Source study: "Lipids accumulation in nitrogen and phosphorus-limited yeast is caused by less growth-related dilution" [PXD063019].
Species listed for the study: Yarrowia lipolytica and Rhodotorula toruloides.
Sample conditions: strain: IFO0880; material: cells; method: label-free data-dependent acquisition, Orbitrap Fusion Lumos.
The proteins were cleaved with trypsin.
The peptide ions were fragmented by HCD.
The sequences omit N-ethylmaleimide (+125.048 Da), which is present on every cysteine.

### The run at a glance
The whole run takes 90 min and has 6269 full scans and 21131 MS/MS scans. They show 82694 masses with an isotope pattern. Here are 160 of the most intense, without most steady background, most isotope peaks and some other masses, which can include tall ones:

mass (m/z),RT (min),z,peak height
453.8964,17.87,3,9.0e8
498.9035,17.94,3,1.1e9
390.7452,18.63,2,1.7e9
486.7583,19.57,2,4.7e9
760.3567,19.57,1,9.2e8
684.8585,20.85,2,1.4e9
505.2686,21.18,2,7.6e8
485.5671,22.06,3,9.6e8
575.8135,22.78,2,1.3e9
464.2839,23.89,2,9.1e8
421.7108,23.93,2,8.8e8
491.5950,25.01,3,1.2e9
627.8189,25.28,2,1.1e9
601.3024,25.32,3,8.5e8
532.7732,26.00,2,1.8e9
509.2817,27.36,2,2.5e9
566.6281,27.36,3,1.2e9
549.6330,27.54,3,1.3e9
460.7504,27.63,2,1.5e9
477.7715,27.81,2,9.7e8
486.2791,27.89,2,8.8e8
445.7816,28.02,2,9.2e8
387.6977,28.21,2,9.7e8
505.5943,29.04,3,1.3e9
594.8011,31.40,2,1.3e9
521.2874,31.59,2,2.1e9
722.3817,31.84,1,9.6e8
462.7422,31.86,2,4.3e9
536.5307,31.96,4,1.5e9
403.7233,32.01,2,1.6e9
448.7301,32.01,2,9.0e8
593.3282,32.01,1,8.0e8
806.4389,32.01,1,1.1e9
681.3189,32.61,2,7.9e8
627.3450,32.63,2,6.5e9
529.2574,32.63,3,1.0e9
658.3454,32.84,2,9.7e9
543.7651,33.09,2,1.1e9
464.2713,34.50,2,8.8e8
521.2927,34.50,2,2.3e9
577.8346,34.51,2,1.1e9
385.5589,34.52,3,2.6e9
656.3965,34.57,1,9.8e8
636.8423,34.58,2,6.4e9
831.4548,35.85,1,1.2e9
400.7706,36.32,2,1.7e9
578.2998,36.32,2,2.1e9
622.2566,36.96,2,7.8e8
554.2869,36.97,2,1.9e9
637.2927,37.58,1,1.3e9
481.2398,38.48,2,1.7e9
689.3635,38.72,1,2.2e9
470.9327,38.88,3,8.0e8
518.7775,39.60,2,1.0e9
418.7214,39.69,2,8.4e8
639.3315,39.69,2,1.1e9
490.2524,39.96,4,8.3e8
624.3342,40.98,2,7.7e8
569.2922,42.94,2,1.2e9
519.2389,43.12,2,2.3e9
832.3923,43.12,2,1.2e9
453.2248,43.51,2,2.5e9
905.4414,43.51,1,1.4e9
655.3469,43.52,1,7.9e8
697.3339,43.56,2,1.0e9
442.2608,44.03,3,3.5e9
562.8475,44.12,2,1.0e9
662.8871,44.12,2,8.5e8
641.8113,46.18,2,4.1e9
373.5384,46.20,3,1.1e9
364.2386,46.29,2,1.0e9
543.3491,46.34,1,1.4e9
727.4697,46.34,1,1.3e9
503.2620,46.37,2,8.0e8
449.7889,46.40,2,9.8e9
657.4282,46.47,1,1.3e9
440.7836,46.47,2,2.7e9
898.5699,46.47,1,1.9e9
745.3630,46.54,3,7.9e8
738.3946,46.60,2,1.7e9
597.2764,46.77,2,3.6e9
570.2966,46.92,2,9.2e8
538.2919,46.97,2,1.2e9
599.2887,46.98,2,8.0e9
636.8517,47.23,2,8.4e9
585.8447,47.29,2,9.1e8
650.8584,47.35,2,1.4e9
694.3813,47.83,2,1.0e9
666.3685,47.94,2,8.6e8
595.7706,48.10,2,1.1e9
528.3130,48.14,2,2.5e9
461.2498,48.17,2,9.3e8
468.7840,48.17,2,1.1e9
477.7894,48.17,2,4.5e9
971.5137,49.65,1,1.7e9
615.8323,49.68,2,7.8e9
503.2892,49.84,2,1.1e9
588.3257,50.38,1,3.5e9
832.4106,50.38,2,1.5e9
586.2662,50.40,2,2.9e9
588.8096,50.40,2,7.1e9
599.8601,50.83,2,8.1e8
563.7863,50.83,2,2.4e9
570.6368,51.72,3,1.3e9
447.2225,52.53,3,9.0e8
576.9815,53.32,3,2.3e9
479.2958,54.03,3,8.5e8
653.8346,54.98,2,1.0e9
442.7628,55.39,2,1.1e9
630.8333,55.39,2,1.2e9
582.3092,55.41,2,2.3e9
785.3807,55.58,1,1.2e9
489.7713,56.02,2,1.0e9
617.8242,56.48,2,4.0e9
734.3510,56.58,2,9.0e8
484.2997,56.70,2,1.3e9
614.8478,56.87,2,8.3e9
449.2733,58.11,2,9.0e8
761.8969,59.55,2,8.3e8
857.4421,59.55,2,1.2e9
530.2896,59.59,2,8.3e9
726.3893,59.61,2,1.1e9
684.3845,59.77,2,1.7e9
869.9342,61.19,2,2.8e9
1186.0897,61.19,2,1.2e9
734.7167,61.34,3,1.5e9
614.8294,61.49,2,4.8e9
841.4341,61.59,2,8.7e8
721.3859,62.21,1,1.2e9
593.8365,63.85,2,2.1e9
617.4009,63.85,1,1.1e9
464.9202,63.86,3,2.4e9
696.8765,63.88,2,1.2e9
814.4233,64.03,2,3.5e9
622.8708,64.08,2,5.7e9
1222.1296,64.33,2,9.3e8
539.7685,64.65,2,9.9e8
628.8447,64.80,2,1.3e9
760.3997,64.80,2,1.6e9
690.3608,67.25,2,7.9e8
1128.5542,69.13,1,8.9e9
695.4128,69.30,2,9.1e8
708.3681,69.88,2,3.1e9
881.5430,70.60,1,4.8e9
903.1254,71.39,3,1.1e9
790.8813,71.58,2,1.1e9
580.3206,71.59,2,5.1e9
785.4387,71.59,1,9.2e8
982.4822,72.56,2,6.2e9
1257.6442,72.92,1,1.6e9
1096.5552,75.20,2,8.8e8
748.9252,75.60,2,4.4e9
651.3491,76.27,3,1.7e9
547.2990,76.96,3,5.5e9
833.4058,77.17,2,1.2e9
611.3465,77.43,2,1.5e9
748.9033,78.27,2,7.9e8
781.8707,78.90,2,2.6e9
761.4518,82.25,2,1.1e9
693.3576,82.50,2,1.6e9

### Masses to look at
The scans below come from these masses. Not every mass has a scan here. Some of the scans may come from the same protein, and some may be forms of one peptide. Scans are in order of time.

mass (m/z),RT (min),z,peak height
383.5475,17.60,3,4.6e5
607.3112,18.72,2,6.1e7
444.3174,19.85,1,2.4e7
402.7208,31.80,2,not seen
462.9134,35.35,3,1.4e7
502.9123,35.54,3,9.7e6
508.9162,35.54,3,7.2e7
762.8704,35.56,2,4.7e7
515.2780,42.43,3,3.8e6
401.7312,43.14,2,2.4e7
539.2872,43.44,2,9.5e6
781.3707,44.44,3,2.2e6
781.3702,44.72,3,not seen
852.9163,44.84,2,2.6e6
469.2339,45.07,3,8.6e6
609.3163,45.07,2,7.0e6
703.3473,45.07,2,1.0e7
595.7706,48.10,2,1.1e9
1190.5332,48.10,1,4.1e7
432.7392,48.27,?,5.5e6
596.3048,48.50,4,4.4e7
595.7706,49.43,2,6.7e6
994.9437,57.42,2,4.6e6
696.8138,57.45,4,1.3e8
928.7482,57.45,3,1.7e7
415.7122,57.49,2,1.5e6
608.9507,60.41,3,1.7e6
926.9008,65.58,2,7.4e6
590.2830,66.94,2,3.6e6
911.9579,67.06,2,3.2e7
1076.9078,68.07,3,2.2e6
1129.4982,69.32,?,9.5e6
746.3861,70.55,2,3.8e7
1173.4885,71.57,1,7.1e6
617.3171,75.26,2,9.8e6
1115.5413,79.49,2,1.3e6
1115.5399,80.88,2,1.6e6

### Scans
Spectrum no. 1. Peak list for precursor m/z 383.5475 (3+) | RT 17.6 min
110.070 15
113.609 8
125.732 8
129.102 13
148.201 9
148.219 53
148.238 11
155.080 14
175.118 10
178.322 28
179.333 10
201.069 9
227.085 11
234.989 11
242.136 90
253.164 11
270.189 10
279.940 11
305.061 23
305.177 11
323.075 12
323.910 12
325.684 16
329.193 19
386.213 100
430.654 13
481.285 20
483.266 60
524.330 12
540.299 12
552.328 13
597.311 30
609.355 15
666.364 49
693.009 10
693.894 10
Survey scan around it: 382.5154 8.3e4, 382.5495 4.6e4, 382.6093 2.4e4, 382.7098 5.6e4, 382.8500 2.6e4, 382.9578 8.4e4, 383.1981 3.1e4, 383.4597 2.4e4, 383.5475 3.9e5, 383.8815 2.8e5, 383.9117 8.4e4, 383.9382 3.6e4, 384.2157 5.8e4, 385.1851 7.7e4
Top candidate: LRGPGAGGPGGPR (prob. 0.99)
Ion assignments:
175.118  y1 +R
329.193  y3 +GP
386.213  y4 +G
483.266  y5 +P
242.136  y5++
540.299  y6 +G
597.311  y7 +G
270.189  b2 +LR
481.285  b5 +GPG
552.328  b6 +A
609.355  b7 +G
305.177  b7++
666.364  b8 +G
253.164  b2-NH3
524.330  a6
155.080  GP internal

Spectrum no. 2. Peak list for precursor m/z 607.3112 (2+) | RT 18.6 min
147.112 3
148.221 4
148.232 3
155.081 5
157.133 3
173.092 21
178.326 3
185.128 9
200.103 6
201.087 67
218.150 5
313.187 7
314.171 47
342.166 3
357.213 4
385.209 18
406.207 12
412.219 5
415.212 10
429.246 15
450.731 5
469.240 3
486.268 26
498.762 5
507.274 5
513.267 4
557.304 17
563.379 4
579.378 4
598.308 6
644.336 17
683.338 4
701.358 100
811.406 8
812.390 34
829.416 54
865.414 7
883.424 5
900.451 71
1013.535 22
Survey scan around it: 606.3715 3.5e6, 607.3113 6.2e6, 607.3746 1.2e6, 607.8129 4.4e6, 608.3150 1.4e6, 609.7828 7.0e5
Top candidate: AELAQGSAGPNAK (prob. 0.99)
Ion assignments:
147.112  y1 +K
218.150  y2 +A
429.246  y4 +PN
486.268  y5 +G
557.304  y6 +A
644.336  y7 +S
701.358  y8 +G
829.416  y9 +Q
415.212  y9++
900.451  y10 +A
450.731  y10++
1013.535  y11 +L
507.274  y11++
201.087  b2 +AE
314.171  b3 +L
385.209  b4 +A
513.267  b5 +Q
412.219  y4-NH3
469.240  y5-NH3
811.406  y9-H2O
812.390  y9-NH3
406.207  y9-H2O++
883.424  y10-NH3
498.762  y11-NH3++
173.092  a2
357.213  a4
598.308  prec-H2O++
155.081  GP internal
157.133  LA-CO internal
185.128  LA internal
200.103  AQ internal
313.187  LAQ internal

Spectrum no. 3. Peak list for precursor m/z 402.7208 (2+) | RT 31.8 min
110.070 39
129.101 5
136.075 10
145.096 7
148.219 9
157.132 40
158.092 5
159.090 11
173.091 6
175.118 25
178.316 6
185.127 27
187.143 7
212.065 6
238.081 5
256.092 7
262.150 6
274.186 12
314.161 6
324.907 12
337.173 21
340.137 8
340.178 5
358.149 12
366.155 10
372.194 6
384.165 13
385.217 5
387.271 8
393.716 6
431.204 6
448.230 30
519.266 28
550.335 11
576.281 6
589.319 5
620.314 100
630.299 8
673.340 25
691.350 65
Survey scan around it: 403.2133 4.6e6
Top candidate: IATAWSR (prob. 0.99)
Ion assignments:
175.118  y1 +R
262.150  y2 +S
448.230  y3 +W
519.266  y4 +A
620.314  y5 +T
691.350  y6 +A
185.127  b2 +IA
158.092  y1-NH3
431.204  y3-NH3
673.340  y6-H2O
337.173  y6-H2O++
157.132  a2
393.716  prec-H2O++
145.096  AT-CO internal
173.091  AT internal
159.090  W immonium

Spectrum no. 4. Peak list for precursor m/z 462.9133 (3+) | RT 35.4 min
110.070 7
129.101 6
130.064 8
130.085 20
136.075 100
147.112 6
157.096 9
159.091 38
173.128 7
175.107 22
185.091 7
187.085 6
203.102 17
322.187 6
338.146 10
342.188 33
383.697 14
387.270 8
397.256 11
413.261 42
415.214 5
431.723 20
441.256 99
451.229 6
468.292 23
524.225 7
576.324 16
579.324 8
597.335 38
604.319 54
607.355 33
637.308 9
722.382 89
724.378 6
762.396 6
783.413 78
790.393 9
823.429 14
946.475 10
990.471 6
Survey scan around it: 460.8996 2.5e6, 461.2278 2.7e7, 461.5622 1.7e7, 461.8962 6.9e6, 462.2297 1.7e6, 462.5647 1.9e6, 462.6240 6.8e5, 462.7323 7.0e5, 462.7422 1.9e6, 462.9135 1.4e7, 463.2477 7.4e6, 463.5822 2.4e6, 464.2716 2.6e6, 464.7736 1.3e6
Top candidate: RANVYWEAHLK (prob. 0.99)
Ion assignments:
147.112  y1 +K
397.256  y3 +HL
468.292  y4 +A
597.335  y5 +E
783.413  y6 +W
946.475  y7 +Y
342.188  b3 +RAN
441.256  b4 +V
604.319  b5 +Y
790.393  b6 +W
990.471  b8 +EA
129.101  y1-H2O
130.085  y1-NH3
579.324  y5-H2O
383.697  y6-NH3++
413.261  a4
576.324  a5
322.187  AHL internal
338.146  EAH internal
451.229  EAHL internal
524.225  WEAH internal
110.070  H immonium
136.075  Y immonium
159.091  W immonium

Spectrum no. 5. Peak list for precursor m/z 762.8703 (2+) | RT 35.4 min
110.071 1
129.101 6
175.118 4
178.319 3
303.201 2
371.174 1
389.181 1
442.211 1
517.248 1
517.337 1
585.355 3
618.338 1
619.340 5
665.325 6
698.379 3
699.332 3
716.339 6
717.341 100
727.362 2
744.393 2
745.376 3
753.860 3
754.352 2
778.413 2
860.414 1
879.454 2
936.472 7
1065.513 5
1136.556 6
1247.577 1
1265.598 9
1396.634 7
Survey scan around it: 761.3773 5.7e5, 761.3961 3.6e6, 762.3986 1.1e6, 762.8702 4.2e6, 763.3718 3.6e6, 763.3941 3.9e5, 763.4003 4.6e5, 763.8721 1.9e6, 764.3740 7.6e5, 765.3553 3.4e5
Top candidate: KMEAEGTLPTYER (prob. 0.99)
Ion assignments:
175.118  y1 +R
665.325  y5
778.413  y6 +L
879.454  y7 +T
936.472  y8 +G
1065.513  y9 +E
1136.556  y10 +A
1265.598  y11 +E
1396.634  y12 +M
389.181  b3 +KME
860.414  b8
1247.577  y11-H2O
371.174  b3-H2O
442.211  b4-H2O
753.860  prec-H2O++
754.352  prec-NH3++

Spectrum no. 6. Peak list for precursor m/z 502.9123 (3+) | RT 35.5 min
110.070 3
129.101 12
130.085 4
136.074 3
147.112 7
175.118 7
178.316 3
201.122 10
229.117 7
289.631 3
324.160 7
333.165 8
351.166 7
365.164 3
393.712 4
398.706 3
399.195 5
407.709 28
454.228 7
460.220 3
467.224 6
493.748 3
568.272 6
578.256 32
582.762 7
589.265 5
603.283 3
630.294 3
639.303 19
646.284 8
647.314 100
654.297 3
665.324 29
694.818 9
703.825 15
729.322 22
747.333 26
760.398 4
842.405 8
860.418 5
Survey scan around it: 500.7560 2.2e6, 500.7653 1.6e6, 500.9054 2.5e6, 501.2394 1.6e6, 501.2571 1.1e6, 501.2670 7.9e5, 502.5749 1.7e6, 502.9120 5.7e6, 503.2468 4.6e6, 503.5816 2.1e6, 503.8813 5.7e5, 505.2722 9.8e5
Top candidate: unassigned

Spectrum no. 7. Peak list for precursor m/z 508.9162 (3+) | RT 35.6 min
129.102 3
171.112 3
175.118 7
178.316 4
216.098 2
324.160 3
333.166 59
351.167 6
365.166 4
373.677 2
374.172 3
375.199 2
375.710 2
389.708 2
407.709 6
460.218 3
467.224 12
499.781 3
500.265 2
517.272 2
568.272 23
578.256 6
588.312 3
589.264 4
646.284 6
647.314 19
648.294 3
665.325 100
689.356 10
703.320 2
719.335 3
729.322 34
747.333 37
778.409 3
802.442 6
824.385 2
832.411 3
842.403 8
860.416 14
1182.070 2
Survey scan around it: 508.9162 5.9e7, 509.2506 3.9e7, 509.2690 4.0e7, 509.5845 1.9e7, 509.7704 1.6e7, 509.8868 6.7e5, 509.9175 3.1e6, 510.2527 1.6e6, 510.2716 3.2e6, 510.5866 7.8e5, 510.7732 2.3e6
Same neutral mass as scan 5, in a different charge state and at about the same time. The peaks in common include scan 5's b8, y1, y5 and y6.
Top candidate: KMEAEGTLPTYER (prob. 0.99)
Ion assignments:
175.118  y1 +R
467.224  y3 +YE
568.272  y4 +T
665.325  y5 +P
333.166  y5++
778.409  y6 +L
389.708  y6++
460.218  b4
589.264  b5 +E
646.284  b6 +G
747.333  b7 +T
374.172  b7++
860.416  b8 +L
647.314  y5-H2O
648.294  y5-NH3
324.160  y5-H2O++
729.322  b7-H2O
365.166  b7-H2O++
842.403  b8-H2O
719.335  a7
Probably mixed in: NTLTADLNR, charge 2, m/z 509.27; its peaks: b2 216.098, y4 517.272, y5 588.312, y6 689.356, y7 802.442

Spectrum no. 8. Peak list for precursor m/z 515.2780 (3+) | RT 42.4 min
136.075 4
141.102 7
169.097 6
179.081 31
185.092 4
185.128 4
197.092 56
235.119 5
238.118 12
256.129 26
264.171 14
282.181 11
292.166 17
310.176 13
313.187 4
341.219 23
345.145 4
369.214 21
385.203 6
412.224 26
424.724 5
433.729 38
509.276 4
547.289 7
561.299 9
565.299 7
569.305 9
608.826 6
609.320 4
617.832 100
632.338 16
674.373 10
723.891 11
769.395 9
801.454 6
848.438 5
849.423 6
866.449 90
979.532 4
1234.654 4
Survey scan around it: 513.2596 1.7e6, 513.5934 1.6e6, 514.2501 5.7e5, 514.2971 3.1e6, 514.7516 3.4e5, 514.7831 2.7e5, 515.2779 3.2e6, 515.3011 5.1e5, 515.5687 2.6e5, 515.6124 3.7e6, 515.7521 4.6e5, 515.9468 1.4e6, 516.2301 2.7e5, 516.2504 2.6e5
Top candidate: none found

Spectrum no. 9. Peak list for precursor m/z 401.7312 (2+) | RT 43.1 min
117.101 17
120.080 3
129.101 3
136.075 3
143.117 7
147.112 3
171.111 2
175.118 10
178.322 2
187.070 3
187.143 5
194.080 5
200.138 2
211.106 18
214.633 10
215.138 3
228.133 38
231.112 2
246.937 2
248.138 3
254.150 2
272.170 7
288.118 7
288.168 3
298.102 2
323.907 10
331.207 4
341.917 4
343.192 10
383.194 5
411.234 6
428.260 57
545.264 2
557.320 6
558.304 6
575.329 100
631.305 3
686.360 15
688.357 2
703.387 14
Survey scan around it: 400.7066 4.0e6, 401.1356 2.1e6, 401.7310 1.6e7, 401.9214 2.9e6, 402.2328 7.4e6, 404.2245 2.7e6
Top candidate: VQFPGVR (prob. 0.85); another sequence or form (prob. 0.15)
Ion assignments:
175.118  y1 +R
331.207  y3 +GV
428.260  y4 +P
214.633  y4++
575.329  y5 +F
288.168  y5++
703.387  y6 +Q
228.133  b2 +VQ
411.234  y4-NH3
558.304  y5-NH3
686.360  y6-NH3
211.106  b2-NH3
200.138  a2
254.150  PGV internal
120.080  F immonium

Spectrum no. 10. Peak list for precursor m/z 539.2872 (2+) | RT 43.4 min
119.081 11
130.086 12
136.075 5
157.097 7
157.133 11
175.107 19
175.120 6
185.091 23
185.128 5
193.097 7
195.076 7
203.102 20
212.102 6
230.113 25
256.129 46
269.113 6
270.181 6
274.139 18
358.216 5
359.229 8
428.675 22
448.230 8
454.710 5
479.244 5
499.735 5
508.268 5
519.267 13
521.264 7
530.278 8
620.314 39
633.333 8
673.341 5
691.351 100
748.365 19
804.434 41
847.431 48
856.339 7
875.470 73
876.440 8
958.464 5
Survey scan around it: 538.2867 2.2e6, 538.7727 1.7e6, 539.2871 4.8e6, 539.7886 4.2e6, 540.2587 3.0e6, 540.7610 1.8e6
Relative to scan 3, this peptide measures about 273.13 Da heavier. Recurring here: scan 3's y1, y3, y4, y5 and y6.
Top candidate: TTAIATAWSR (prob. 0.99)
Ion assignments:
175.120  y1 +R
448.230  y3 +WS
519.267  y4 +A
620.314  y5 +T
691.351  y6 +A
804.434  y7 +I
875.470  y8 +A
203.102  b2 +TT
274.139  b3 +A
673.341  y6-H2O
185.091  b2-H2O
256.129  b3-H2O
175.107  a2
530.278  prec-H2O++
157.133  AI-CO internal
185.128  AI internal

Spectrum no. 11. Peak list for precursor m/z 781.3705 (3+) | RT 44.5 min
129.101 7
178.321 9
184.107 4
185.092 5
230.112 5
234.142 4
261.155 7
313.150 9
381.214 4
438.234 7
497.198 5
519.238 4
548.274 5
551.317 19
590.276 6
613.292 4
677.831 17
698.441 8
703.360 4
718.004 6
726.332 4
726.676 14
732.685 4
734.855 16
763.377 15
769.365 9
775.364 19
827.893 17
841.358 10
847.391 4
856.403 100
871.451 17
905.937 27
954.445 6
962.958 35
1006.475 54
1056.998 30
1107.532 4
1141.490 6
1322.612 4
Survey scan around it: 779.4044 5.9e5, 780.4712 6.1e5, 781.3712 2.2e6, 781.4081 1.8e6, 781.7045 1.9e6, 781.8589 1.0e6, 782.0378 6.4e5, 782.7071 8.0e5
Top candidate: AGTTSNVGWNPDRDPALAEENK (prob. 0.99)
Ion assignments:
261.155  y2 +NK
519.238  y4 +EE
590.276  y5 +A
703.360  y6 +L
871.451  y8 +PA
677.831  y12++
734.855  y13++ +N
827.893  y14++ +W
856.403  y15++ +G
905.937  y16++ +V
962.958  y17++ +N
1006.475  y18++ +S
1056.998  y19++ +T
230.112  b3 +AGT
129.101  y1-H2O
847.391  y15-H2O++
954.445  y17-NH3++
313.150  b4-H2O
613.292  b7-H2O
775.364  prec-H2O+++

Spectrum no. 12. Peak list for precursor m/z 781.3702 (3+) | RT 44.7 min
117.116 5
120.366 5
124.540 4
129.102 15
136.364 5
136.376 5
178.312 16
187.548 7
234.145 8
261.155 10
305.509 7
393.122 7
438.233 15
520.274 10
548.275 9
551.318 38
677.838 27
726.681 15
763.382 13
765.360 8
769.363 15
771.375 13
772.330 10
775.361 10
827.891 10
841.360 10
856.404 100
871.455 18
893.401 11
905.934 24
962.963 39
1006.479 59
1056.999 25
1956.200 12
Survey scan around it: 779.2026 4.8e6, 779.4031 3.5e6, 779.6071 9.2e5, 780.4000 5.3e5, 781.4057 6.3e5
Same precursor as scan 11 and at about the same time. The peaks in common include that scan's y8, y12++, y14++, y15++, y16++, y17++, y18++ and y19++.
Top candidate: AGTTSNVGWNPDRDPALAEENK (prob. 0.90)
Ion assignments:
261.155  y2 +NK
871.455  y8
677.838  y12++
827.891  y14++ +WN
856.404  y15++ +G
905.934  y16++ +V
962.963  y17++ +N
1006.479  y18++ +S
1056.999  y19++ +T
129.102  y1-H2O
775.361  prec-H2O+++

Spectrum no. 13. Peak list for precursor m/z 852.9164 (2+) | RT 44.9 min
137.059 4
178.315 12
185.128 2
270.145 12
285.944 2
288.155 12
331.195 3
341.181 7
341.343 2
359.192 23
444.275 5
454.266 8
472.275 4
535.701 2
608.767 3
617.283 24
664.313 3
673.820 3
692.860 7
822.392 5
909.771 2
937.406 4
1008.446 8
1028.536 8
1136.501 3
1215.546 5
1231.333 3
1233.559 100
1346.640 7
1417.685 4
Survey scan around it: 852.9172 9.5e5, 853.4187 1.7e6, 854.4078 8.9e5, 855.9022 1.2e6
Top candidate: SSLALPQADSATGEETK (prob. 0.99)
Ion assignments:
664.313  y6
822.392  y8 +SA
937.406  y9 +D
1008.446  y10 +A
1136.501  y11 +Q
1233.559  y12 +P
617.283  y12++
1346.640  y13 +L
673.820  y13++
1417.685  y14 +A
288.155  b3 +SSL
359.192  b4 +A
472.275  b5 +L
1215.546  y12-H2O
608.767  y12-NH3++
270.145  b3-H2O
341.181  b4-H2O
454.266  b5-H2O
331.195  a4
185.128  LA internal

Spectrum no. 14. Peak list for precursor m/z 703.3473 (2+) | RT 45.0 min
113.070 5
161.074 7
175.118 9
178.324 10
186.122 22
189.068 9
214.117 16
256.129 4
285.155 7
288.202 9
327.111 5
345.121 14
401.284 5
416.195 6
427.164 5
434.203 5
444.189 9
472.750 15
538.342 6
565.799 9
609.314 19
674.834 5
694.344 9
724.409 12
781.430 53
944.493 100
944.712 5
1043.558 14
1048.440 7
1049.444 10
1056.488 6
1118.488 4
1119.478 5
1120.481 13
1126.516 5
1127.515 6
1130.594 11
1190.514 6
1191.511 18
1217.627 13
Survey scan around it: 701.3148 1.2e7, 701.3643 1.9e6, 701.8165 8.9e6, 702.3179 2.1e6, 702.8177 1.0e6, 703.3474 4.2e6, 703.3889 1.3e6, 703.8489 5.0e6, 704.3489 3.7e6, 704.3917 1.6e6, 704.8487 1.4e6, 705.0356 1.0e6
Top candidate: GMSSVYGGEHLLR (prob. 0.99)
Ion assignments:
175.118  y1 +R
288.202  y2 +L
401.284  y3 +L
538.342  y4 +H
724.409  y6 +GE
781.430  y7 +G
944.493  y8 +Y
472.750  y8++
1043.558  y9 +V
1130.594  y10 +S
565.799  y10++
1217.627  y11 +S
609.314  y11++
674.834  y12++ +M
189.068  b2 +GM
1118.488  b11
345.121  b4-H2O
444.189  b5-H2O
161.074  a2
694.344  prec-H2O++

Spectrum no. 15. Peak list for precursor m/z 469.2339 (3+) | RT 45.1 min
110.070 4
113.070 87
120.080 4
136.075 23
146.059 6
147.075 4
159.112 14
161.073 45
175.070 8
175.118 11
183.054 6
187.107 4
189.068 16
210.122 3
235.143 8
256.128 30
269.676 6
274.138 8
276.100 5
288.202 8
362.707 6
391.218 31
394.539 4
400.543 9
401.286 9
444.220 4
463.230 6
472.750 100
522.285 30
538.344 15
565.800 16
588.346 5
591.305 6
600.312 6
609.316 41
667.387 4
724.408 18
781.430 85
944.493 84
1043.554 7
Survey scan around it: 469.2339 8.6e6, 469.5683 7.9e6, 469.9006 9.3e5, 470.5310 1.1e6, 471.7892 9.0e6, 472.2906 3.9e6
The same neutral mass as scan 14, at another charge and at about the same time. The peaks in common include scan 14's y4, y6, y7, y8, y8++, y9, y10++ and y11++.
Top candidate: GMSSVYGGEHLLR (prob. 0.99)
Ion assignments:
175.118  y1 +R
288.202  y2 +L
401.286  y3 +L
538.344  y4 +H
269.676  y4++
667.387  y5 +E
724.408  y6 +G
362.707  y6++
781.430  y7 +G
391.218  y7++
944.493  y8 +Y
472.750  y8++
1043.554  y9 +V
522.285  y9++
565.800  y10++ +S
609.316  y11++ +S
189.068  b2 +GM
276.100  b3 +S
600.312  y11-H2O++
161.073  a2
463.230  prec-H2O+++
147.075  SS-CO internal
159.112  SV-CO internal
175.070  SS internal
187.107  SV internal
256.128  SSV-H2O internal
274.138  SSV internal
110.070  H immonium
136.075  Y immonium

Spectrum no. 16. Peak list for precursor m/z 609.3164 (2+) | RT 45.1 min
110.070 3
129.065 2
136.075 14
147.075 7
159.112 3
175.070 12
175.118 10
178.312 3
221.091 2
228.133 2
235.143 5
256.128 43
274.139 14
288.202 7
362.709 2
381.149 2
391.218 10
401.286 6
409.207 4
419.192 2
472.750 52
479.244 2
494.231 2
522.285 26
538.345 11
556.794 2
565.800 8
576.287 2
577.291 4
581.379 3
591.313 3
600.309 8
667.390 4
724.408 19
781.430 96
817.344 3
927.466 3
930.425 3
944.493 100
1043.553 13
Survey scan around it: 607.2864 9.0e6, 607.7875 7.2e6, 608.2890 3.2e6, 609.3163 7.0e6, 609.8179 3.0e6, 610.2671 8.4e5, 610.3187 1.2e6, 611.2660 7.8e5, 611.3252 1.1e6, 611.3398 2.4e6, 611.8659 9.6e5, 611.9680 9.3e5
Compared with scan 15, this peptide measures about 188.06 Da lighter. The two peak together, so the shorter may have broken off the longer in the ion source. Recurring here: scan 15's y6++, y7, y7++, y8, y8++, y9, y9++ and y10++.
Top candidate: SSVYGGEHLLR (prob. 0.99)
Ion assignments:
175.118  y1 +R
288.202  y2 +L
401.286  y3 +L
538.345  y4 +H
667.390  y5 +E
724.408  y6 +G
362.709  y6++
781.430  y7 +G
391.218  y7++
944.493  y8 +Y
472.750  y8++
1043.553  y9 +V
522.285  y9++
565.800  y10++ +S
175.070  b2 +SS
274.139  b3 +V
817.344  b8
930.425  b9 +L
927.466  y8-NH3
556.794  y10-H2O++
256.128  b3-H2O
419.192  b4-H2O
147.075  a2
600.309  prec-H2O++
221.091  YG internal
381.149  GGEH internal
110.070  H immonium
136.075  Y immonium

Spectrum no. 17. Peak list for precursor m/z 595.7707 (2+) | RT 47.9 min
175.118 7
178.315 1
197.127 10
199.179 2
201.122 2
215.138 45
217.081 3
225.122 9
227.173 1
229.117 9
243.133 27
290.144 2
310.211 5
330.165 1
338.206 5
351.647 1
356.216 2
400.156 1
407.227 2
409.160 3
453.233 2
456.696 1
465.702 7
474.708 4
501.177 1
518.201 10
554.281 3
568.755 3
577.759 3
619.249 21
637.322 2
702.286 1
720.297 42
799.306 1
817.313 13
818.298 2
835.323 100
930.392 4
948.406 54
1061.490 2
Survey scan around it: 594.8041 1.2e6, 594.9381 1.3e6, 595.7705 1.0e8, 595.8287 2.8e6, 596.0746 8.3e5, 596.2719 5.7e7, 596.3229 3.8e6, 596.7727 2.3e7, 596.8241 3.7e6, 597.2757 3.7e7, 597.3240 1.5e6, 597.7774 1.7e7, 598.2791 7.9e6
Top candidate: ELIDTTCDR (prob. 0.99)
Ion assignments:
175.118  y1 +R
290.144  y2 +D
518.201  y3 +C
619.249  y4 +T
720.297  y5 +T
835.323  y6 +D
948.406  y7 +I
474.708  y7++
1061.490  y8 +L
243.133  b2 +EL
356.216  b3 +I
501.177  y3-NH3
702.286  y5-H2O
351.647  y5-H2O++
817.313  y6-H2O
818.298  y6-NH3
409.160  y6-H2O++
930.392  y7-H2O
465.702  y7-H2O++
225.122  b2-H2O
338.206  b3-H2O
453.233  b4-H2O
554.281  b5-H2O
215.138  a2
199.179  LI-CO internal
201.122  ID-CO internal
217.081  DT internal
227.173  LI internal
229.117  ID internal
330.165  IDT internal

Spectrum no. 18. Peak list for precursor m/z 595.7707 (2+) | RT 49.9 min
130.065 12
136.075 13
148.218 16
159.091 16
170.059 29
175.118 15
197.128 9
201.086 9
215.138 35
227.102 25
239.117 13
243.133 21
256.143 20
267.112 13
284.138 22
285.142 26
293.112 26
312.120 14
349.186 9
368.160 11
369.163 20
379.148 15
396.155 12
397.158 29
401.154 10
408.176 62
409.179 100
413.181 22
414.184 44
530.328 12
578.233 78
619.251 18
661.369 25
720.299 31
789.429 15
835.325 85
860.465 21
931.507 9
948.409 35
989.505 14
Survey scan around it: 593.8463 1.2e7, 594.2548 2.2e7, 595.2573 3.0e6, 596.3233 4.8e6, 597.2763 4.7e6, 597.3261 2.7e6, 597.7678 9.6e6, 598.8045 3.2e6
The same precursor as scan 17, but 2 min later. The peaks in common include scan 17's b2, y1, y4, y5, y6 and y7.
Top candidate: ELIDTTCDR (prob. 0.99)
Ion assignments:
175.118  y1 +R
619.251  y4 +TCD
720.299  y5 +T
835.325  y6 +D
948.409  y7 +I
243.133  b2 +EL
215.138  a2

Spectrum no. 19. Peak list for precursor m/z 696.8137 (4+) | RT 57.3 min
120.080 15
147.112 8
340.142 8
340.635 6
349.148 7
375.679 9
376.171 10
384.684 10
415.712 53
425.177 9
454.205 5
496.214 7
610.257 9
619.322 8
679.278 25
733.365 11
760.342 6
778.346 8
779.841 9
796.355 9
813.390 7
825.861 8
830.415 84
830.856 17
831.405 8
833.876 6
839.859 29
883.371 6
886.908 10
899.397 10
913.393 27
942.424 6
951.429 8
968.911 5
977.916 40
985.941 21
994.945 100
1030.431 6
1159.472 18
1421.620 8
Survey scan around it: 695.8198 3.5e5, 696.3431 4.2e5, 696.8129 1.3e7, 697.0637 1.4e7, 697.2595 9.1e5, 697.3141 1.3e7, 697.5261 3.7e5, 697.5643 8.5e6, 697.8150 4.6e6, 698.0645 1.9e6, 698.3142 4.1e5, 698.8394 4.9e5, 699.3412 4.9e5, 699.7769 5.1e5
Top candidate: ASHEANSVSELTHSCFEPNNQMVK (prob. 0.99)
Ion assignments:
147.112  y1 +K
619.322  y5
733.365  y6 +N
830.415  y7 +P
415.712  y7++
1421.620  y11
779.841  y12++ +H
886.908  y14++ +LT
951.429  y15++ +E
994.945  y16++ +S
425.177  b4
496.214  b5 +A
610.257  b6 +N
349.148  b7++ +S
796.355  b8 +V
839.859  b15++
913.393  b16++ +F
977.916  b17++ +E
813.390  y7-NH3
985.941  y16-H2O++
679.278  b7-H2O
340.142  b7-H2O++
340.635  b7-NH3++
778.346  b8-H2O
830.856  b15-H2O++
968.911  b17-H2O++
454.205  PNNQ internal
120.080  F immonium

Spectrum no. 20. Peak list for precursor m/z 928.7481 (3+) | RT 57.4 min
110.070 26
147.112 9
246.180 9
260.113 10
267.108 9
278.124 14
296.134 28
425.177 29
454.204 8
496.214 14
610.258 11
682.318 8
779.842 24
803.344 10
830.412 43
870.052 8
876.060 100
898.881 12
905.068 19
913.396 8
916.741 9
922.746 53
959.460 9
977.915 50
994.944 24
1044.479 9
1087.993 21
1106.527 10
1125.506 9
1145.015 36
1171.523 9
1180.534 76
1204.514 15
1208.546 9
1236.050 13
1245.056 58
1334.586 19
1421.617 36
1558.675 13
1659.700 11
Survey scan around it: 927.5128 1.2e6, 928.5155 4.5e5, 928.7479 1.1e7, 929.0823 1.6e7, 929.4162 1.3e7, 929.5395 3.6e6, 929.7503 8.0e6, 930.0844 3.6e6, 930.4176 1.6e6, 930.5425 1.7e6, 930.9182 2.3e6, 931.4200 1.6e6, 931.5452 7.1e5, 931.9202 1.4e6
Same neutral mass as scan 19, in a different charge state and at about the same time. The peaks in common include scan 19's b6, b16++, b17++, y1, y7, y11, y12++ and y16++.
Top candidate: ASHEANSVSELTHSCFEPNNQMVK (prob. 0.99)
Ion assignments:
147.112  y1 +K
246.180  y2 +V
830.412  y7
959.460  y8 +E
1106.527  y9 +F
1334.586  y10 +C
1421.617  y11 +S
1558.675  y12 +H
779.842  y12++
994.944  y16++
1044.479  y17++ +V
1087.993  y18++ +S
1145.015  y19++ +N
1180.534  y20++ +A
1245.056  y21++ +E
876.060  y22+++ +H
905.068  y23+++ +S
296.134  b3 +ASH
425.177  b4 +E
496.214  b5 +A
610.258  b6 +N
1125.506  b11
682.318  b13++ +TH
913.396  b16++ +SCF
977.915  b17++ +E
1204.514  b21++
1171.523  y20-H2O++
1236.050  y21-H2O++
278.124  b3-H2O
1208.546  b12-H2O
922.746  prec-H2O+++
267.108  HE internal
454.204  PNNQ internal
110.070  H immonium

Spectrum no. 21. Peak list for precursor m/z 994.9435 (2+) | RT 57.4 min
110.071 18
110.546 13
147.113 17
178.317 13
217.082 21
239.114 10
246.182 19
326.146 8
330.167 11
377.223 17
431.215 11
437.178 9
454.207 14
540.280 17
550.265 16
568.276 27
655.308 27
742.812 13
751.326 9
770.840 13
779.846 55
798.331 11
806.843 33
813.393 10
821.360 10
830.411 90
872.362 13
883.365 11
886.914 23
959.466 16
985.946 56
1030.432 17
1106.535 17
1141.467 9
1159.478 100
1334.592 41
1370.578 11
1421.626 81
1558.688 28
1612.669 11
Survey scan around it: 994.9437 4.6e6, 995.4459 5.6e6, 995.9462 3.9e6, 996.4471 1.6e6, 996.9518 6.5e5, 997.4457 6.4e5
Compared with scan 20, the neutral mass is about 795.35 Da lighter. The peaks in common include scan 20's y1, y2, y8, y9, y10, y11, y12 and y12++. Shifted by that mass, divided by the ion's charge: scan 20's b21++ to 806.843 (b13++ here).
Top candidate: SELTHSCFEPNNQMVK (prob. 0.99)
Ion assignments:
147.113  y1 +K
246.182  y2 +V
377.223  y3 +M
959.466  y8
1106.535  y9 +F
1334.592  y10 +C
1421.626  y11 +S
1558.688  y12 +H
779.846  y12++
886.914  y14++ +LT
217.082  b2 +SE
330.167  b3 +L
431.215  b4 +T
568.276  b5 +H
655.308  b6 +S
883.365  b7 +C
1030.432  b8 +F
1159.478  b9 +E
1370.578  b11 +PN
742.812  b12++ +N
1612.669  b13 +Q
806.843  b13++
872.362  b14++ +M
813.393  y7-NH3
770.840  y12-H2O++
821.360  y13-H2O++
550.265  b5-H2O
1141.467  b9-H2O
798.331  b13-NH3++
540.280  a5
985.946  prec-H2O++
239.114  TH internal
326.146  THS internal
454.207  PNNQ internal
110.071  H immonium

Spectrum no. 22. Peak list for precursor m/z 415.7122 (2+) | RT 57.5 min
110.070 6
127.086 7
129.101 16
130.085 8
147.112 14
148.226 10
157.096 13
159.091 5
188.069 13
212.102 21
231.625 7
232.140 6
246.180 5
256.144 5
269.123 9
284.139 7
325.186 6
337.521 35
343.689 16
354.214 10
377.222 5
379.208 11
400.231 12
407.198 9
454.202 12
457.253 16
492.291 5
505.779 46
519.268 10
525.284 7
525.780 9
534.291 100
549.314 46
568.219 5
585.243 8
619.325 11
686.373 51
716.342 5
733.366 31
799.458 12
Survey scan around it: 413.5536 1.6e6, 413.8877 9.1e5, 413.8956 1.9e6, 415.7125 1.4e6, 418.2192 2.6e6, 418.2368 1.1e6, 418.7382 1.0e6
Relative to scan 21, this peptide measures about 1158.46 Da lighter. The peaks in common include scan 21's y1, y2 and y3. Moved by the same mass: that scan's b13 to 454.202 (b4 here).
Top candidate: PNNQMVK (prob. 0.98)
Ion assignments:
147.112  y1 +K
246.180  y2 +V
377.222  y3 +M
619.325  y5 +NQ
733.366  y6 +N
212.102  b2 +PN
454.202  b4 +NQ
585.243  b5 +M
129.101  y1-H2O
130.085  y1-NH3
716.342  y6-NH3
568.219  b5-NH3
407.198  prec-NH3++

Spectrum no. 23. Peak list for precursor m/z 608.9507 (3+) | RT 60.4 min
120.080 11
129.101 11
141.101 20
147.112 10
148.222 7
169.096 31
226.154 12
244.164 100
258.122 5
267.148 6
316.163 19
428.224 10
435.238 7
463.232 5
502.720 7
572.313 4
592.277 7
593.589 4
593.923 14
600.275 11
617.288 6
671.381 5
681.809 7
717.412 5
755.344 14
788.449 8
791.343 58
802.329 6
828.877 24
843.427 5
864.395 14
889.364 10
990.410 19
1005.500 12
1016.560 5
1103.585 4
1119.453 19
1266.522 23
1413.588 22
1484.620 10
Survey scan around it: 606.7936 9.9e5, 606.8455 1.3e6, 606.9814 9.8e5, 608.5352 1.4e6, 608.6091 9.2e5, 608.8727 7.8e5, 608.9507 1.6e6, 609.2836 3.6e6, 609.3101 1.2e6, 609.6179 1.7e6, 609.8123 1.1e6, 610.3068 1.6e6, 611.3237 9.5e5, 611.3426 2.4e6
Top candidate: PAFFETSSDGDVGRDPK (prob. 0.99)
Ion assignments:
147.112  y1 +K
244.164  y2 +P
572.313  y5 +GRD
671.381  y6 +V
843.427  y8 +GD
617.288  y12++
681.809  y13++ +E
755.344  y14++ +F
828.877  y15++ +F
864.395  y16++ +A
169.096  b2 +PA
316.163  b3 +F
463.232  b4 +F
592.277  b5 +E
791.343  b15++
129.101  y1-H2O
226.154  y2-H2O
141.101  a2
435.238  a4
428.224  DVGR internal
120.080  F immonium

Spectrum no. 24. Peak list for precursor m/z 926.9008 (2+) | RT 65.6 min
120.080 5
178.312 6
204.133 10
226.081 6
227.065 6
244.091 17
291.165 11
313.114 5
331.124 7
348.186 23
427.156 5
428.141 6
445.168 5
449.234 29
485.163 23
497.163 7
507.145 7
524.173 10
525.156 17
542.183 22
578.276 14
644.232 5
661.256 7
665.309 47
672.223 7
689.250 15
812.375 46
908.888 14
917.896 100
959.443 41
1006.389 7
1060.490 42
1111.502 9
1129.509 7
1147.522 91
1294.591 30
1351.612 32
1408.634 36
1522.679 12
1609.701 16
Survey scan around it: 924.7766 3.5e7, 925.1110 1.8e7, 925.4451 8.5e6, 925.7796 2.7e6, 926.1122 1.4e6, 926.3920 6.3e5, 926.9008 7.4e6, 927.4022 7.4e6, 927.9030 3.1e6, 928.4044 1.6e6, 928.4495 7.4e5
Top candidate: QN(deam)SNGGFSTFFSETGSGK (prob. 0.90); Q(deam)NSNGGFSTFFSETGSGK (prob. 0.05)
The doubt is over which residue is modified.
Ion assignments, assuming the first:
204.133  y2 +GK
291.165  y3 +S
348.186  y4 +G
449.234  y5 +T
578.276  y6 +E
665.309  y7 +S
812.375  y8 +F
959.443  y9 +F
1060.490  y10 +T
1147.522  y11 +S
1294.591  y12 +F
1351.612  y13 +G
1408.634  y14 +G
1522.679  y15 +N
1609.701  y16 +S
244.091  b2 +QN(deam)
331.124  b3 +S
445.168  b4 +N
1129.509  y11-H2O
226.081  b2-H2O
227.065  b2-NH3
313.114  b3-H2O
427.156  b4-H2O
428.141  b4-NH3
485.163  b5-NH3
542.183  b6-NH3
689.250  b7-NH3
917.896  prec-H2O++
120.080  F immonium

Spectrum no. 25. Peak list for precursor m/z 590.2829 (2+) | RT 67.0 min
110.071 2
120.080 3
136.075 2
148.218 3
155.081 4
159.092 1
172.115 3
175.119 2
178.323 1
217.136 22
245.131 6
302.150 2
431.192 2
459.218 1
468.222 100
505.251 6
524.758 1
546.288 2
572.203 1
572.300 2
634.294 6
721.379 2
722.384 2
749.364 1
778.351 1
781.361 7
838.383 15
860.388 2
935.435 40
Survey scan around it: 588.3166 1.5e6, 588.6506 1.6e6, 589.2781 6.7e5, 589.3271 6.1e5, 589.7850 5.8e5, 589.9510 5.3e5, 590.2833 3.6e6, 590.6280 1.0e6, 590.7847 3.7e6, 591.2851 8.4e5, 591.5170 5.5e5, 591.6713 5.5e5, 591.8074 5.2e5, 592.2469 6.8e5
Top candidate: MLPGFEGWSR (prob. 0.99)
Ion assignments:
175.119  y1 +R
505.251  y4 +GWS
634.294  y5 +E
781.361  y6 +F
838.383  y7 +G
935.435  y8 +P
468.222  y8++
524.758  y9++ +L
245.131  b2 +ML
459.218  y8-H2O++
217.136  a2
155.081  PG internal
302.150  PGF internal
431.192  PGFE internal
120.080  F immonium
159.092  W immonium

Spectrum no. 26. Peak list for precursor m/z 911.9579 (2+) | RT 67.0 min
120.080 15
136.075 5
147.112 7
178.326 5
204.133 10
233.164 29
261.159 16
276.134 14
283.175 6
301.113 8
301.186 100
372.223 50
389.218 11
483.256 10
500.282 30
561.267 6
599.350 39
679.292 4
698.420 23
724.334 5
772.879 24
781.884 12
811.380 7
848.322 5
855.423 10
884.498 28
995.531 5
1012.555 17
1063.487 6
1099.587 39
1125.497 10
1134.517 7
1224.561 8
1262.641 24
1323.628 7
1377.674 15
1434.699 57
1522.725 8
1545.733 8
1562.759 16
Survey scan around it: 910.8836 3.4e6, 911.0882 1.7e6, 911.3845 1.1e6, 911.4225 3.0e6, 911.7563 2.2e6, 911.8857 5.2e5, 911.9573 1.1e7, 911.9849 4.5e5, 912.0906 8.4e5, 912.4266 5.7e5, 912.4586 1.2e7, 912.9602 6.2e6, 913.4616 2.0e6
Top candidate: IFQGDYSQWVVQAPGK (prob. 0.99)
Ion assignments:
147.112  y1 +K
204.133  y2 +G
301.186  y3 +P
372.223  y4 +A
500.282  y5 +Q
599.350  y6 +V
698.420  y7 +V
884.498  y8 +W
1012.555  y9 +Q
1099.587  y10 +S
1262.641  y11 +Y
1377.674  y12 +D
1434.699  y13 +G
1562.759  y14 +Q
781.884  y14++
855.423  y15++ +F
261.159  b2 +IF
389.218  b3 +Q
561.267  b5 +GD
724.334  b6 +Y
1125.497  b9 +SQW
1224.561  b10 +V
1323.628  b11 +V
1522.725  b13 +QA
283.175  y3-H2O
483.256  y5-NH3
995.531  y9-NH3
1545.733  y14-NH3
772.879  y14-H2O++
233.164  a2
276.134  FQ internal
301.113  QGD internal
120.080  F immonium
136.075  Y immonium

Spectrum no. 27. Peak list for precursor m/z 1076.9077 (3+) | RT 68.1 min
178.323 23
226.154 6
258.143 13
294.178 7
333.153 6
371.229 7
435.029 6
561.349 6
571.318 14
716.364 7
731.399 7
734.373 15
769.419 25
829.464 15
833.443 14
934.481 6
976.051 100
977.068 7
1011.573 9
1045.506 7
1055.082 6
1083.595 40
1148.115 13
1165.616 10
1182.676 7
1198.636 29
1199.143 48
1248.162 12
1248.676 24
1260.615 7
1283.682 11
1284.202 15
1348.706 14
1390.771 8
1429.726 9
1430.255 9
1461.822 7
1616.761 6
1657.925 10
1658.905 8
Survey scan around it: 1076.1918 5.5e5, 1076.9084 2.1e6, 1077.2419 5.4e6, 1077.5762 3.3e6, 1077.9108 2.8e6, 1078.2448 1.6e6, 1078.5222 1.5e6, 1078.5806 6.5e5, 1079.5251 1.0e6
Top candidate: unassigned

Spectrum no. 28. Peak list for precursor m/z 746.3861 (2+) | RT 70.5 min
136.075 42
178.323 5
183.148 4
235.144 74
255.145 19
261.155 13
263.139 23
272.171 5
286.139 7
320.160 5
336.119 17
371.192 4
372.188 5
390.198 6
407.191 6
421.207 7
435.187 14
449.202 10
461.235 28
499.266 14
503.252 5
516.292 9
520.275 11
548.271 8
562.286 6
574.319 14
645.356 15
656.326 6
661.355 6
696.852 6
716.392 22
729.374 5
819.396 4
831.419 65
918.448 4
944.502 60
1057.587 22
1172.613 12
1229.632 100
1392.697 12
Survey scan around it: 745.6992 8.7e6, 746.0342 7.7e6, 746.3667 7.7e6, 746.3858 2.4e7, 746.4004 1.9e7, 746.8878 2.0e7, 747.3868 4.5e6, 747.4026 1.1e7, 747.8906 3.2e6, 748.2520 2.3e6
Top candidate: VYGDLLDAAIAENK (prob. 0.99)
Ion assignments:
261.155  y2 +NK
390.198  y3 +E
461.235  y4 +A
574.319  y5 +I
645.356  y6 +A
716.392  y7 +A
831.419  y8 +D
944.502  y9 +L
1057.587  y10 +L
1172.613  y11 +D
1229.632  y12 +G
1392.697  y13 +Y
696.852  y13++
263.139  b2 +VY
320.160  b3 +G
435.187  b4 +D
548.271  b5 +L
661.355  b6 +L
918.448  b9 +DAA
372.188  y3-H2O
235.144  a2
407.191  a4
520.275  a5
286.139  GDL internal
336.119  YGD internal
371.192  LDAA internal
449.202  YGDL internal
136.075  Y immonium

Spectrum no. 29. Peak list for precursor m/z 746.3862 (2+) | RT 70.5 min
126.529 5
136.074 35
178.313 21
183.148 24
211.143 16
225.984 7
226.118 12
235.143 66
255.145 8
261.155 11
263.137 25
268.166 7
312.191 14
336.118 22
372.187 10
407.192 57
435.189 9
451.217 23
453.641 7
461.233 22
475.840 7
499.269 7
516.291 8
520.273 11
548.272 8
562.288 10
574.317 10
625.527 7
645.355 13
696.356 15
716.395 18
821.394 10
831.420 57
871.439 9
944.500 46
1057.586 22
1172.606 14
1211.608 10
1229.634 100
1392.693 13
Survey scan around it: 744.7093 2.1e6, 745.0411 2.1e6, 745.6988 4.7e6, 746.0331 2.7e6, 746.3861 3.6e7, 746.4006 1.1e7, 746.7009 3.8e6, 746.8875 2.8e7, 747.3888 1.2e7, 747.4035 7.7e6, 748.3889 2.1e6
The same precursor as scan 28 and at about the same time. The peaks in common include scan 28's y6, y7, y8, y9, y10, y11, y12 and y13.
Top candidate: VYGDLLDAAIAENK (prob. 0.99)
Ion assignments:
261.155  y2 +NK
461.233  y4 +AE
574.317  y5 +I
645.355  y6 +A
716.395  y7 +A
831.420  y8 +D
944.500  y9 +L
1057.586  y10 +L
1172.606  y11 +D
1229.634  y12 +G
1392.693  y13 +Y
263.137  b2 +VY
435.189  b4 +GD
548.272  b5 +L
372.187  y3-H2O
1211.608  y12-H2O
235.143  a2
407.192  a4
520.273  a5
336.118  YGD internal
136.074  Y immonium

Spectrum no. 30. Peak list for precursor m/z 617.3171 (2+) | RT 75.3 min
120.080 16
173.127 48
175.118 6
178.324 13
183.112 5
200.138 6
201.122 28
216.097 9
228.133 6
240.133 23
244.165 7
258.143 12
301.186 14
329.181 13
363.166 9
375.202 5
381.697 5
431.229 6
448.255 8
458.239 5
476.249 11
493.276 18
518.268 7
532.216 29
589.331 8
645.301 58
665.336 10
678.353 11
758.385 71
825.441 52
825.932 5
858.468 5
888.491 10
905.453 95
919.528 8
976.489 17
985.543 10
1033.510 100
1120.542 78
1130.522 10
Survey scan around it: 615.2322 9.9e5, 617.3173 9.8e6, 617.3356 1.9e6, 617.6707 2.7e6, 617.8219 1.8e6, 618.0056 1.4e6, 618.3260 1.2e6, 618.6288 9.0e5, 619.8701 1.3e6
Top candidate: LSGAFLLCER (prob. 0.99)
Ion assignments:
175.118  y1 +R
532.216  y3 +CE
645.301  y4 +L
758.385  y5 +L
905.453  y6 +F
976.489  y7 +A
1033.510  y8 +G
1120.542  y9 +S
201.122  b2 +LS
258.143  b3 +G
329.181  b4 +A
476.249  b5 +F
589.331  b6 +L
183.112  b2-H2O
240.133  b3-H2O
458.239  b5-H2O
173.127  a2
301.186  a4
448.255  a5
216.097  SGA internal
363.166  SGAF internal
120.080  F immonium

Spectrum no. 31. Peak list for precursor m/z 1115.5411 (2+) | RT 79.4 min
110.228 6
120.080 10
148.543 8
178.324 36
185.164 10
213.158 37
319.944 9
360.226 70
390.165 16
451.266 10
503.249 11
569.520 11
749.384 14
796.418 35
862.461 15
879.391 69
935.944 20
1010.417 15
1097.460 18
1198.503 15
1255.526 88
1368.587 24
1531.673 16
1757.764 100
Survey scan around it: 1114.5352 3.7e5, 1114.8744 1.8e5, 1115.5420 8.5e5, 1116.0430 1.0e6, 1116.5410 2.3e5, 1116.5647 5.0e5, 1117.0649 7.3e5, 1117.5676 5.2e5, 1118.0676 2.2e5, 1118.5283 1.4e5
Top candidate: VLFLPEYIGTSSGYQN(deam)NNRG (prob. 0.30); VLFLPEYIGTSSGYQNNN(deam)RG (prob. 0.25); VLFLPEYIGTSSGYQNN(deam)NRG (prob. 0.20); VLFLPEYIGTSSGYQ(deam)NNNRG (prob. 0.15)
The doubt is over which residue is modified.
Ion assignments, assuming the first:
1010.417  y9
1097.460  y10 +S
1198.503  y11 +T
1255.526  y12 +G
1368.587  y13 +I
1531.673  y14 +Y
1757.764  y16 +PE
879.391  y16++
935.944  y17++ +L
213.158  b2 +VL
360.226  b3 +F
862.461  b7
185.164  a2
390.165  PEY internal
503.249  LPEY internal
120.080  F immonium

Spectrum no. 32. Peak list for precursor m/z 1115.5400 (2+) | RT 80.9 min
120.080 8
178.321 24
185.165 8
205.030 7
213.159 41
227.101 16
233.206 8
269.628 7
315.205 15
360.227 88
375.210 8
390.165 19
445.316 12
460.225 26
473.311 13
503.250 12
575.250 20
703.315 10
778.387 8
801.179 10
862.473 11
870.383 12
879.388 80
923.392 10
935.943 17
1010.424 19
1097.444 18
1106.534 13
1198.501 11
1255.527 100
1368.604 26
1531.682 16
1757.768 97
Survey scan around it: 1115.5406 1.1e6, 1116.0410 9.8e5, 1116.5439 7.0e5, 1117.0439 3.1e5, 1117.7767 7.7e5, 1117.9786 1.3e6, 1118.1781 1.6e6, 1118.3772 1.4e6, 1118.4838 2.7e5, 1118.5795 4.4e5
Top candidate: VLFLPEYIGTSSGYQN(deam)NNRG (prob. 0.95)
Ion assignments:
460.225  y4
575.250  y5 +N(deam)
703.315  y6 +Q
923.392  y8 +GY
1010.424  y9 +S
1198.501  y11 +TS
1255.527  y12 +G
1368.604  y13 +I
1531.682  y14 +Y
1757.768  y16 +PE
879.388  y16++
213.159  b2 +VL
360.227  b3 +F
473.311  b4 +L
862.473  b7 +PEY
870.383  y16-H2O++
185.165  a2
445.316  a4
1106.534  prec-H2O++
227.101  PE internal
390.165  PEY internal
503.250  LPEY internal
120.080  F immonium

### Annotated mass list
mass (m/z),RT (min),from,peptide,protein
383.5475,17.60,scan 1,LRGPGAGGPGGPR,Translation initiation factor IF-2 (A0A2T0AIY5)
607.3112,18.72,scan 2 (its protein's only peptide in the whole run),AELAQGSAGPNAK,BY PROTMAP: gi|342319741|gb|EGU11688.1| Proteophosphoglycan ppg4 [Rhodotorula glutinis ATCC 204091] (A0A0K3CGH8) (rests on one peptide)
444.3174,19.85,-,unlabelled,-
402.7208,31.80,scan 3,IATAWSR,Tubulin alpha chain (A0A0K3CRK8)
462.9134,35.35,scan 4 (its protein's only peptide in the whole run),RANVYWEAHLK,RHTO0S06e10880g1_1 (A0A061AXB6) (rests on one peptide)
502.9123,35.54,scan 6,unlabelled,-
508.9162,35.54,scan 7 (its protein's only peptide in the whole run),KMEAEGTLPTYER,"NADH dehydrogenase [ubiquinone] 1 beta subcomplex subunit 11, mitochondrial (A0A061AWL8) (rests on one peptide)"
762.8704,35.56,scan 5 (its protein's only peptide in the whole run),KMEAEGTLPTYER,"NADH dehydrogenase [ubiquinone] 1 beta subcomplex subunit 11, mitochondrial (A0A061AWL8) (rests on one peptide)"
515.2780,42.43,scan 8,unlabelled,-
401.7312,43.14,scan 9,VQFPGVR,Pre-rRNA processing protein Mrd1 (A0A511KM98)
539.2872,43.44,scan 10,TTAIATAWSR,Tubulin alpha chain (A0A0K3CRK8)
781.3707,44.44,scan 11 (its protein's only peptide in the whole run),AGTTSNVGWNPDRDPALAEENK,Uncharacterized protein (A0A0K3CER2) (rests on one peptide)
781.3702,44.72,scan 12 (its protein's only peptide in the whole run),AGTTSNVGWNPDRDPALAEENK,Uncharacterized protein (A0A0K3CER2) (rests on one peptide)
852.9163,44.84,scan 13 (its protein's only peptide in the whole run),SSLALPQADSATGEETK,Proteophosphoglycan 5 (A0A2T0A1G0) (rests on one peptide)
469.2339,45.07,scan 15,GMSSVYGGEHLLR,Chromatin modification-related protein EAF3 (A0A0K3CK49)
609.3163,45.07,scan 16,SSVYGGEHLLR,Chromatin modification-related protein EAF3 (A0A0K3CK49)
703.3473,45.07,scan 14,GMSSVYGGEHLLR,Chromatin modification-related protein EAF3 (A0A0K3CK49)
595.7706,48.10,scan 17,ELIDTTCDR,Tubulin alpha chain (A0A0K3CRK8)
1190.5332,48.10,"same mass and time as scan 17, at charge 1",ELIDTTCDR,Tubulin alpha chain (A0A0K3CRK8)
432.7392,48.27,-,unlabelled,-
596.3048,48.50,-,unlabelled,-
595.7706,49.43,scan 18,ELIDTTCDR,Tubulin alpha chain (A0A0K3CRK8)
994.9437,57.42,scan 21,SELTHSCFEPNNQMVK,Tubulin alpha chain (A0A0K3CRK8)
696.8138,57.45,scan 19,ASHEANSVSELTHSCFEPNNQMVK,Tubulin alpha chain (A0A0K3CRK8)
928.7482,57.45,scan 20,ASHEANSVSELTHSCFEPNNQMVK,Tubulin alpha chain (A0A0K3CRK8)
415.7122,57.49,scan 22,PNNQMVK,Tubulin alpha chain (A0A0K3CRK8)
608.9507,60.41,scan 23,PAFFETSSDGDVGRDPK,"BY PROTMAP: gi|472586600|gb|EMS24119.1| endothelin-converting enzyme, metalloendopeptidase [Rhodosporidium toruloides NP11] gi|647398005|emb|CDR41541.1| RHTO0S06e02828g1_1 [Rhodosporidium toruloides] (A0A0K3CFK0)"
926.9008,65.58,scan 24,QN(deam)SNGGFSTFFSETGSGK (site uncertain),Tubulin alpha chain (A0A0K3CRK8)
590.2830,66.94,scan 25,MLPGFEGWSR,"BY PROTMAP: gi|472586600|gb|EMS24119.1| endothelin-converting enzyme, metalloendopeptidase [Rhodosporidium toruloides NP11] gi|647398005|emb|CDR41541.1| RHTO0S06e02828g1_1 [Rhodosporidium toruloides] (A0A0K3CFK0)"
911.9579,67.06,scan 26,IFQGDYSQWVVQAPGK,Translation initiation factor IF-2 (A0A2T0AIY5)
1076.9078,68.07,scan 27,unlabelled,-
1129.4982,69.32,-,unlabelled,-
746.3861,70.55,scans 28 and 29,VYGDLLDAAIAENK,a variant or close relative of Pre-rRNA processing protein Mrd1 (A0A511KM98)
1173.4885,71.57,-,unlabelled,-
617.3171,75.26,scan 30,LSGAFLLCER,Pre-rRNA processing protein Mrd1 (A0A511KM98)
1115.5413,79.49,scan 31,VLFLPEYIGTSSGYQN(deam)NNRG (site uncertain),Chromatin modification-related protein EAF3 (A0A0K3CK49)
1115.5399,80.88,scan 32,VLFLPEYIGTSSGYQN(deam)NNRG,Chromatin modification-related protein EAF3 (A0A0K3CK49)

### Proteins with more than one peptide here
- Scans 1 and 26: 2 peptides of Translation initiation factor IF-2 (AAT19DRAFT_9024, A0A2T0AIY5). These scans cover residues 137-149 and 272-287 of its 327 residues.
- Scans 3, 10, 17, 18, 19, 20, 21, 22 and 24: 7 peptides of Tubulin alpha chain (FGENESH: predicted gene_11.138, A0A0K3CRK8). These scans cover residues 44-61, 114-122, 282-305 and 382-391 of its 448 residues.
- Scans 9, 28, 29 and 30: 3 peptides of Pre-rRNA processing protein Mrd1 (Rt10032_c15g5484, A0A511KM98) or of its close relatives.
- Scans 14, 15, 16, 31 and 32: 3 peptides of Chromatin modification-related protein EAF3 (FGENESH: predicted gene_9.269, A0A0K3CK49). These scans cover residues 1180-1192 and 1231-1250 of its 1250 residues.
- Scans 23 and 25: 2 peptides of BY PROTMAP: gi|472586600|gb|EMS24119.1| endothelin-converting enzyme, metalloendopeptidase [Rhodosporidium toruloides NP11] gi|647398005|emb|CDR41541.1| RHTO0S06e02828g1_1 [Rhodosporidium toruloides] (FGENESH: predicted gene_3.298, A0A0K3CFK0). These scans cover residues 328-344 and 800-809 of its 879 residues.